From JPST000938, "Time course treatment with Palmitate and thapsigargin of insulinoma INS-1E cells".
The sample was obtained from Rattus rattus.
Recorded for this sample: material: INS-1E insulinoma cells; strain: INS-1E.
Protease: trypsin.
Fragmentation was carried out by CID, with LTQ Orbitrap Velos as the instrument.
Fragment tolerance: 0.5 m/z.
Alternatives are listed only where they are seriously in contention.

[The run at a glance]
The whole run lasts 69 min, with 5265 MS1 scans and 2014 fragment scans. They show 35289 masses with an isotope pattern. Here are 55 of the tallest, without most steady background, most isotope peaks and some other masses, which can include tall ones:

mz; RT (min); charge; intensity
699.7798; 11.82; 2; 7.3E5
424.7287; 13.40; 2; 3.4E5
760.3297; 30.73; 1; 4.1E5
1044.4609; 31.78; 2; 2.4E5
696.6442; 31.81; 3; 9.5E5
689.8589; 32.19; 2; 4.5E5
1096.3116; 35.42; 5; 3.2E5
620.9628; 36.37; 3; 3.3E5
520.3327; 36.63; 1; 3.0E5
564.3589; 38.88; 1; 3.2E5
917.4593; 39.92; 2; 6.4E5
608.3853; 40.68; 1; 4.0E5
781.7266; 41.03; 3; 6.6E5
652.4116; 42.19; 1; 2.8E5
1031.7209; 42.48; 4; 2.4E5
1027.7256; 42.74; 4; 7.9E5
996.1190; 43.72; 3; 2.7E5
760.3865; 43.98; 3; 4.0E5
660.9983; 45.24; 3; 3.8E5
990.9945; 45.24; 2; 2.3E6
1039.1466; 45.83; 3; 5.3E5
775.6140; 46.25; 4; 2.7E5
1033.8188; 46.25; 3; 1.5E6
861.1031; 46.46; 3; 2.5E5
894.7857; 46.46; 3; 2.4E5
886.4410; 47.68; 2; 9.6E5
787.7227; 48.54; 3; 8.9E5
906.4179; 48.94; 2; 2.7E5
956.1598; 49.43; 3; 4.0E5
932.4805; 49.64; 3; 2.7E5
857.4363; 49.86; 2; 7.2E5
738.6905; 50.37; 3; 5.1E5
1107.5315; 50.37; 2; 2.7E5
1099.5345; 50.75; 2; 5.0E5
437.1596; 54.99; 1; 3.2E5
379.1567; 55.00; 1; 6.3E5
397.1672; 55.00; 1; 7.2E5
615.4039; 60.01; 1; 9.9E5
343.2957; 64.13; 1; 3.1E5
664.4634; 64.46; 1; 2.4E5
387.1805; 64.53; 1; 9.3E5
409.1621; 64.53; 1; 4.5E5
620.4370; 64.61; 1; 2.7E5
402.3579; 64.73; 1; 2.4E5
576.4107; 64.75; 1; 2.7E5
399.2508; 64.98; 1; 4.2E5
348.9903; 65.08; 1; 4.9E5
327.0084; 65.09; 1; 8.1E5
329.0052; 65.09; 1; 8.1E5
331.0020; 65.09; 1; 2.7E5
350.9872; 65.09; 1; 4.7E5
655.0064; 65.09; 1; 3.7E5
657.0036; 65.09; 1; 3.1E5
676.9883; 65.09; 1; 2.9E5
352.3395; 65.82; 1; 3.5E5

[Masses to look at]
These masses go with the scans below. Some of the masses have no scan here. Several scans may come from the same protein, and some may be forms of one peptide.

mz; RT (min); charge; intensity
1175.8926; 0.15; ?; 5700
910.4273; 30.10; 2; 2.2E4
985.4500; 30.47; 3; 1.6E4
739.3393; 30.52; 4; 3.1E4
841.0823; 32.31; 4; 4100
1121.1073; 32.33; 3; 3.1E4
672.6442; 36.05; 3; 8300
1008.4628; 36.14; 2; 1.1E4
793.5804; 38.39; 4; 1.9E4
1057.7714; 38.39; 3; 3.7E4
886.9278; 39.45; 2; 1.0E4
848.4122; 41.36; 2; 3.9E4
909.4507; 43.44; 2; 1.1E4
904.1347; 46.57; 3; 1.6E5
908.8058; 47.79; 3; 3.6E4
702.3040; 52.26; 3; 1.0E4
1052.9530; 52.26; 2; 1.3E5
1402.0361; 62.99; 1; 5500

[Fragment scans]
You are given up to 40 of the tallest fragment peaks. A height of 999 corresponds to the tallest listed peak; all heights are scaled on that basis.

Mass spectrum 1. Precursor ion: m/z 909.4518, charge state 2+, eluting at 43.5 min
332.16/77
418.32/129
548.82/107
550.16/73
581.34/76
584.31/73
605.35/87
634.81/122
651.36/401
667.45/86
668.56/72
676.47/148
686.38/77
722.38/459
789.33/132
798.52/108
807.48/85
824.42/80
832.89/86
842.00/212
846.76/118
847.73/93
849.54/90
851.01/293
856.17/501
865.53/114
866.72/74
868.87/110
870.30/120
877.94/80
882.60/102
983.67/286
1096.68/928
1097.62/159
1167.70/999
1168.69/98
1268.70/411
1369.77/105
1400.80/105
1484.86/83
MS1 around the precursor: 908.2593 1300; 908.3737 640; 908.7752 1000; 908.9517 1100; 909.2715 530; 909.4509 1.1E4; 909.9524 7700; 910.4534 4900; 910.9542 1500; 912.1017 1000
Hits:
- (itraq8)-IYSDEALATTDESV	0.99
Source protein: FAST kinase domain-containing protein 2, mitochondrial (Fastkd2, Q5M7V7, Rattus norvegicus)
Annotated peaks:
y5	550.16
y6	651.36
y7	722.38
y13	1400.80
b1	418.32
b2	581.34
b6	983.67
b7	1096.68
b8	1167.70
b9	1268.70
b10	1369.77
b11	1484.86
b7 iso1	1097.62
b8 iso1	1168.69

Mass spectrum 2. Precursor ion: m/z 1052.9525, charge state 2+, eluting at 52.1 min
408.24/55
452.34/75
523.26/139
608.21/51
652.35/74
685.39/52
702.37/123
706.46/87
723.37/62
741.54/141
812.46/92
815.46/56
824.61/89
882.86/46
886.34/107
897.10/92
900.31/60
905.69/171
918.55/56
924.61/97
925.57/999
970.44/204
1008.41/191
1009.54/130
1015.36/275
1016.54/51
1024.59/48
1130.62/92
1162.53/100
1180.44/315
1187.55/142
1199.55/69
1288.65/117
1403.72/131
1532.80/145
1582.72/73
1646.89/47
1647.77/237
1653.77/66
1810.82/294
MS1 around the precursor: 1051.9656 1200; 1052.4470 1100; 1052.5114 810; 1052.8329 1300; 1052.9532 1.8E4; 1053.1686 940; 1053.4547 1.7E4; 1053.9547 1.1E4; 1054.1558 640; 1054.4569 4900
Hits:
- (itraq8)-FAW(diox)AIDM(ox)TDEDYEF	0.90
Source protein: DNA topoisomerase 1 (Top1, Q9WUL0, Rattus norvegicus)
Annotated peaks:
y5	702.37
y7	918.55
y9	1180.44
y12	1582.72
y13	1653.77
b1	452.34
b2	523.26
b3	741.54
b4	812.46
b5	925.57
b7	1187.55
b8	1288.65
b9	1403.72
b10	1532.80
b11	1647.77
b12	1810.82
y7-H2O	900.31
y9-H2O	1162.53
b3-H2O	723.37

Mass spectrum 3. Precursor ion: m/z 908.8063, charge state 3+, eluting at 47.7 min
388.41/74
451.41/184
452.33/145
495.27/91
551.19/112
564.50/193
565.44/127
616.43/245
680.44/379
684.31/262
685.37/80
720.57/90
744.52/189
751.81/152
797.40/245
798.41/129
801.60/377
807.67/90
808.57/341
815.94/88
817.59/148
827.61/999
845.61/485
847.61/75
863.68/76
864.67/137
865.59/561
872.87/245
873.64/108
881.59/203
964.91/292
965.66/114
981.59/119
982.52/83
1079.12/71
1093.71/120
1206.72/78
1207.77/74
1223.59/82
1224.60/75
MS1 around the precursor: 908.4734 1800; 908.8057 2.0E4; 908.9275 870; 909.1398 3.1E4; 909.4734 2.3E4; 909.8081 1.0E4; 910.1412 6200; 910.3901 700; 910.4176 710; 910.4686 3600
Hits:
- (ac)-M(ox)ESYDIIANQPVVIDNGSGVIK(itraq8)	0.99
Source protein: a variant or close relative of Alpha-centractin (Actr1a, P85515, Rattus norvegicus)
Annotated peaks:
y1	451.41
y2	564.50
y4	720.57
y6	864.67
y8	1093.71
y9	1206.72
y12^2	751.81
y14^2	872.87
y16^2	964.91
b5	684.31
b6	797.40
b8	981.59
b10	1223.59
y6-NH3	847.61
y14-H2O^2	863.68
b4-H2O	551.19
y5 or b14-H2O^2	807.67
b5 iso1	685.37
b6 iso1	798.41
b8 iso1	982.52
y9 iso1	1207.77
b10 iso1	1224.60

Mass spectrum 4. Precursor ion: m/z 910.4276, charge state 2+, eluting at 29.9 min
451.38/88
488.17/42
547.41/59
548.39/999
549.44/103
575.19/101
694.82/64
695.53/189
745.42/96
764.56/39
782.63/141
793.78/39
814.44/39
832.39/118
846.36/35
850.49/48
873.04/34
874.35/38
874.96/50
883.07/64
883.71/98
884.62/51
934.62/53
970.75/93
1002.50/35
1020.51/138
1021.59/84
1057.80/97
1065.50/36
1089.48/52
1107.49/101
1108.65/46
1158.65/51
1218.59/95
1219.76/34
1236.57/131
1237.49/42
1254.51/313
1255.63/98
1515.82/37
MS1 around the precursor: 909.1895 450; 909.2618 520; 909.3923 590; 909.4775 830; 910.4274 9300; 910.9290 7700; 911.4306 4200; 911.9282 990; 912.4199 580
Hits:
- (ac)-SDQDSSTSSTSFPK(itraq8)	0.99
Source protein: ATP-dependent 6-phosphofructokinase, platelet type (Pfkp, P47860, Rattus norvegicus)
Annotated peaks:
y1	451.38
y2	548.39
y3	695.53
y4	782.63
y5	883.71
y6	970.75
y7	1057.80
y8	1158.65
b4	488.17
b5	575.19
b8	850.49
y4-H2O	764.56
b7-H2O	745.42
b8-H2O	832.39
b10-H2O	1020.51
b11-H2O	1107.49
b12-H2O	1254.51
a5	547.41
y2 iso1	549.44
y5 iso1	884.62
b10-H2O iso1	1021.59
b11-H2O iso1	1108.65

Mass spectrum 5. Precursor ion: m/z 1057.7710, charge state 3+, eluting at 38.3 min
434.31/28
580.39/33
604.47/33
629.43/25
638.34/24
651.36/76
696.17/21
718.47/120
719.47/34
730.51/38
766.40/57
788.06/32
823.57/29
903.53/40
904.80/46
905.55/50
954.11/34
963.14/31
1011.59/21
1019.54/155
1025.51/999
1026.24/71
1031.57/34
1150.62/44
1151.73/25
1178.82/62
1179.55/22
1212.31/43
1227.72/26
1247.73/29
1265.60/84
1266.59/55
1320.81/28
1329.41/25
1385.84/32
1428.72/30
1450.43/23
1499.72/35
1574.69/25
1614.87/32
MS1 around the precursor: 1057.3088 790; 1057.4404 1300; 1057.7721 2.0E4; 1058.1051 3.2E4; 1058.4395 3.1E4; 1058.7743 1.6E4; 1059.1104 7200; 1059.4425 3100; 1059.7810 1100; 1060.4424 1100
Hits:
- (itraq8)-EGINPGYDDYADS(ph)DEDQHDAYLER	0.95
Source protein: FACT complex subunit SSRP1 (Ssrp1, Q04931, Rattus norvegicus)
Annotated peaks:
y4	580.39
y5	651.36
y6	766.40
y7	903.53
y8	1031.57
y10^2	638.34
y15^2	954.11
y16^2	1011.59
y20^2	1227.72
b1	434.31
b3	604.47
b4	718.47
b9	1265.60
b10	1428.72
b11	1499.72
b12	1614.87
y12-H3PO4^2	730.51
y13-H3PO4	1574.69
y13-H3PO4^2	788.06
y14-H3PO4^2	823.57
y23-H3PO4^2	1320.81
b19-H3PO4^2	1212.31
b21-H3PO4^2	1329.41
b22-H3PO4^2	1385.84
b23-H3PO4^2	1450.43
prec-H3PO4^3	1025.51
b4 iso1	719.47
b9 iso1	1266.59

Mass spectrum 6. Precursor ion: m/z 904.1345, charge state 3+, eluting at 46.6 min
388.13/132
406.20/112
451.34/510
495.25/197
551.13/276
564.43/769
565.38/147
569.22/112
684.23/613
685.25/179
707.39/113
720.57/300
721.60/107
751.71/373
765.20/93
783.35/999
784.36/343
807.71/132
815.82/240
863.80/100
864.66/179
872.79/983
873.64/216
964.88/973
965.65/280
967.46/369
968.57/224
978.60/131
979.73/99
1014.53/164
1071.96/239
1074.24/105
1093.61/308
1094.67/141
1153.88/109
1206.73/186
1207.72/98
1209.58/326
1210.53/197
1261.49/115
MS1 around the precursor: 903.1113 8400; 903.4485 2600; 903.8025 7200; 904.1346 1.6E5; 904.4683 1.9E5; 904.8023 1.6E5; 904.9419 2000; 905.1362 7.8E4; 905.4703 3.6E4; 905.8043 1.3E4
Hits:
- (ac)-M(ox)ESYDVIANQPVVIDNGSGVIK(itraq8)	0.99
Source protein: Alpha-centractin (Actr1a, P85515, Rattus norvegicus)
Annotated peaks:
y1	451.34
y2	564.43
y4	720.57
y5	807.71
y6	864.66
y7	978.60
y8	1093.61
y9	1206.73
y12^2	751.71
y13^2	815.82
y14^2	872.79
y16^2	964.88
y17^2	1014.53
y18^2	1071.96
y21^2	1261.49
b3	406.20
b4	569.22
b5	684.23
b6	783.35
b8	967.46
b10	1209.58
b20^2	1074.24
b3-H2O	388.13
b4-H2O	551.13
y2 iso1	565.38
b5 iso1	685.25
y4 iso1	721.60
b6 iso1	784.36
b8 iso1	968.57
y7 iso1	979.73
y8 iso1	1094.67
y9 iso1	1207.72
b10 iso1	1210.53

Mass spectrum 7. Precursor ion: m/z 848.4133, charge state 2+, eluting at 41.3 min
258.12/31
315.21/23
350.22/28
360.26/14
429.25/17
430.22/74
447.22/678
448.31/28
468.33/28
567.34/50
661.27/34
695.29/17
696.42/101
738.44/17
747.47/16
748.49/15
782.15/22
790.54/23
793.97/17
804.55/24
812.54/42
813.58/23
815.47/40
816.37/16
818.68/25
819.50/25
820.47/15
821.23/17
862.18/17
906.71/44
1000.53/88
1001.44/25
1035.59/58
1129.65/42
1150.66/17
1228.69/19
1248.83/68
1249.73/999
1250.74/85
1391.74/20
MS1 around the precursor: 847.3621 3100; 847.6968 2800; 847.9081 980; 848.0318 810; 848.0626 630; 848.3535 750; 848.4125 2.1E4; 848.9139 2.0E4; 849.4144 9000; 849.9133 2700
Hits:
- (itraq8)-YVEPIEDVPC(cam)GN	0.99
Source protein: Elongation factor 2 (Eef2, P05197, Rattus norvegicus)
Annotated peaks:
y3	350.22
y4	447.22
y6	661.27
y9	1000.53
y10	1129.65
b1	468.33
b2	567.34
b3	696.42
b5	906.71
b6	1035.59
b7	1150.66
b8	1249.73
y4-H2O	429.25
y4-NH3	430.22
y4 iso1	448.31
y9 iso1	1001.44
b8 iso1	1250.74

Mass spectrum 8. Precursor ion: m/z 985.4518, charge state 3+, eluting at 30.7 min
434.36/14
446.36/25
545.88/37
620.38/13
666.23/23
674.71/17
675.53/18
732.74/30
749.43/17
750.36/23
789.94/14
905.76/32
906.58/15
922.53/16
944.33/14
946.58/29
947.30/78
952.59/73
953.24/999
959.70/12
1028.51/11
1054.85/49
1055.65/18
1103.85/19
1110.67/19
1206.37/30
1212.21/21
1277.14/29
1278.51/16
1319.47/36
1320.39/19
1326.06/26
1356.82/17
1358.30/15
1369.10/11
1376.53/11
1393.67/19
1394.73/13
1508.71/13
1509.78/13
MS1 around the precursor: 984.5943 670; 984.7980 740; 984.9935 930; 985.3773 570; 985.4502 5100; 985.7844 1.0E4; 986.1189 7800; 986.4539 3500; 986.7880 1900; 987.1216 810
Hits:
- (itraq8)-EGEEPTVYS(ph)DDEEPK(itraq8)DEAAR	0.95
Source protein: Membrane-associated progesterone receptor component 1 (Pgrmc1, P70580, Rattus norvegicus)
Annotated peaks:
y4	446.36
y7^2	545.88
y10^2	732.74
b6	947.30
b17^2	1319.47
y19-H3PO4^2	1212.21
b10-H3PO4	1393.67
b11-H3PO4	1508.71
b16-H3PO4^2	1206.37
prec-H3PO4^3	953.24
b10-H3PO4 iso1	1394.73
b11-H3PO4 iso1	1509.78

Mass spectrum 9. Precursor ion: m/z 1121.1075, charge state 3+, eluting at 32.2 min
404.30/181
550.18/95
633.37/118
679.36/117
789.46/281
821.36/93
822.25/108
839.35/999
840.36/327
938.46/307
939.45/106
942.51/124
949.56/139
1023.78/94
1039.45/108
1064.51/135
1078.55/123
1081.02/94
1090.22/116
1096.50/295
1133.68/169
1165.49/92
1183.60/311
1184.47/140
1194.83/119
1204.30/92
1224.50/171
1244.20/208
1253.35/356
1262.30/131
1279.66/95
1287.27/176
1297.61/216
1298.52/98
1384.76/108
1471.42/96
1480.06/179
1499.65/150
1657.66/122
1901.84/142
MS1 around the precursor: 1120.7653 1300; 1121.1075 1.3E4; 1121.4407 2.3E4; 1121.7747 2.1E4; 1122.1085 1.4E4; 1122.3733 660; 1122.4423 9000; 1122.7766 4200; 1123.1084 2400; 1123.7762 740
Hits:
- (itraq8)-VNDGVC(cam)DC(cam)C(cam)DGTDEYNSGTVC(cam)ENTC(cam)R	0.99
Source protein: Glucosidase 2 subunit beta (Prkcsh, F7EM53, Rattus norvegicus)
Annotated peaks:
y4	550.18
y5	679.36
y6	839.35
y7	938.46
y8	1039.45
y9	1096.50
y10	1183.60
y11	1297.61
y21^2	1287.27
b1	404.30
b3	633.37
b5	789.46
b6	949.56
b7	1064.51
b8	1224.50
b10	1499.65
b12	1657.66
b14	1901.84
b16^2	1090.22
b17^2	1133.68
b20^2	1262.30
y6-H2O	821.36
y6-NH3	822.25
y9-H2O	1078.55
y10-H2O	1165.49
b14-H2O^2	942.51
b16-H2O^2	1081.02
b20-H2O^2	1253.35
y6 iso1	840.36
y7 iso1	939.45
y10 iso1	1184.47
y11 iso1	1298.52

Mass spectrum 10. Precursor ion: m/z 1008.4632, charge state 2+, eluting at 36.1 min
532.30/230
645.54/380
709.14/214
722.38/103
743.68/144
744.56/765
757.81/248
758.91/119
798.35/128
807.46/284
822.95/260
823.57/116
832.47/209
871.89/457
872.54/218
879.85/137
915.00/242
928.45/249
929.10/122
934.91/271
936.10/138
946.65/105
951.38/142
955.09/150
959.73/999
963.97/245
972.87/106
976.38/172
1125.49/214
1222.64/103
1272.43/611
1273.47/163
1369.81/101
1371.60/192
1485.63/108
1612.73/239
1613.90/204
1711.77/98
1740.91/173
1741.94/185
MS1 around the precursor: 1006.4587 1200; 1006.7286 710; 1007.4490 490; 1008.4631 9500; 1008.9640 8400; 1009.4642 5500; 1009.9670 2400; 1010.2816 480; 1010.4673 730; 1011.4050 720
Hits:
- (itraq8)-NILVSDM(ox)EM(ox)NEQQE	0.99
Source protein: C-type mannose receptor 2 (Mrc2, Q4TU93, Rattus norvegicus)
Annotated peaks:
y10	1272.43
y11	1371.60
b2	532.30
b3	645.54
b4	744.56
b6	946.65
b8	1222.64
b9	1369.81
b11	1612.73
b12	1740.91
b6-H2O	928.45
y10 iso1	1273.47
b11 iso1	1613.90
b12 iso1	1741.94

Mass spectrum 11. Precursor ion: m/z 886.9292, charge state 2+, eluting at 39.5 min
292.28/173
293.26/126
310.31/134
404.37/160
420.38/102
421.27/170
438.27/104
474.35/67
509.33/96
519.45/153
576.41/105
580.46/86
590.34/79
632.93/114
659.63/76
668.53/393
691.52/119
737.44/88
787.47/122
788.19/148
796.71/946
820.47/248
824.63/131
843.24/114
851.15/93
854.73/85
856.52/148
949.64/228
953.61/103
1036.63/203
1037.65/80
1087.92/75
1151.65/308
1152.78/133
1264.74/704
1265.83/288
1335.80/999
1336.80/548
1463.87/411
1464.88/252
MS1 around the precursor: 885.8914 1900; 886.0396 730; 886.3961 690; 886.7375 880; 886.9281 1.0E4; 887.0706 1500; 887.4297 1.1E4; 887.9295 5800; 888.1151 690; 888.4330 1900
Hits:
- (itraq8)-VDATEESDLAQQY	0.99
Source protein: Protein disulfide-isomerase (P4hb, P04785, Rattus norvegicus)
Annotated peaks:
y2	310.31
y3	438.27
y4	509.33
y6	737.44
y7	824.63
y8	953.61
b1	404.37
b2	519.45
b3	590.34
b4	691.52
b5	820.47
b6	949.64
b7	1036.63
b8	1151.65
b9	1264.74
b10	1335.80
b11	1463.87
y2-H2O	292.28
y3-H2O	420.38
y3-NH3	421.27
b7 iso1	1037.65
b8 iso1	1152.78
b9 iso1	1265.83
b10 iso1	1336.80
b11 iso1	1464.88

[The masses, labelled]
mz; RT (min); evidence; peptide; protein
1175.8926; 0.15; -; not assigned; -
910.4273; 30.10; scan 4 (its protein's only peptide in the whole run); (ac)-SDQDSSTSSTSFPK(itraq8); Pfkp (rests on one peptide)
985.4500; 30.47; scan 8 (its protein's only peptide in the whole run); (itraq8)-EGEEPTVYS(ph)DDEEPK(itraq8)DEAAR; Pgrmc1 (rests on one peptide)
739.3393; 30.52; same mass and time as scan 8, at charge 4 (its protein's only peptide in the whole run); (itraq8)-EGEEPTVYS(ph)DDEEPK(itraq8)DEAAR; Pgrmc1 (rests on one peptide)
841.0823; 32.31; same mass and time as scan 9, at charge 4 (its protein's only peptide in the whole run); (itraq8)-VNDGVC(cam)DC(cam)C(cam)DGTDEYNSGTVC(cam)ENTC(cam)R; Prkcsh (rests on one peptide)
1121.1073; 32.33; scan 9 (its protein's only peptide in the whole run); (itraq8)-VNDGVC(cam)DC(cam)C(cam)DGTDEYNSGTVC(cam)ENTC(cam)R; Prkcsh (rests on one peptide)
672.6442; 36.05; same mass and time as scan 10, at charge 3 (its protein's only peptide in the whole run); (itraq8)-NILVSDM(ox)EM(ox)NEQQE; Mrc2 (rests on one peptide)
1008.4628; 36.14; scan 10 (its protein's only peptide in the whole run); (itraq8)-NILVSDM(ox)EM(ox)NEQQE; Mrc2 (rests on one peptide)
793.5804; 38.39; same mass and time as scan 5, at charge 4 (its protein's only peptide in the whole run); (itraq8)-EGINPGYDDYADS(ph)DEDQHDAYLER; Ssrp1 (rests on one peptide)
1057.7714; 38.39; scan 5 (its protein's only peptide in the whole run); (itraq8)-EGINPGYDDYADS(ph)DEDQHDAYLER; Ssrp1 (rests on one peptide)
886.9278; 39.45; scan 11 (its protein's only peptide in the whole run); (itraq8)-VDATEESDLAQQY; P4hb (rests on one peptide)
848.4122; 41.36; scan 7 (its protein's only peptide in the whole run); (itraq8)-YVEPIEDVPC(cam)GN; Eef2 (rests on one peptide)
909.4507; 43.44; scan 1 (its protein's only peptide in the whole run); (itraq8)-IYSDEALATTDESV; Fastkd2 (rests on one peptide)
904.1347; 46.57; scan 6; (ac)-M(ox)ESYDVIANQPVVIDNGSGVIK(itraq8); Actr1a
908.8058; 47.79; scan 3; (ac)-M(ox)ESYDIIANQPVVIDNGSGVIK(itraq8); a variant or close relative of Actr1a
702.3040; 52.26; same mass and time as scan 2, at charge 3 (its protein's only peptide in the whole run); (itraq8)-FAW(diox)AIDM(ox)TDEDYEF; Top1 (rests on one peptide)
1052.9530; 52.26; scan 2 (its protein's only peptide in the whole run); (itraq8)-FAW(diox)AIDM(ox)TDEDYEF; Top1 (rests on one peptide)
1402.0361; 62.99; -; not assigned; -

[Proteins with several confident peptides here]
- Scans 3 and 6: 2 peptides of Alpha-centractin (Actr1a, P85515, Rattus norvegicus) or of its close relatives.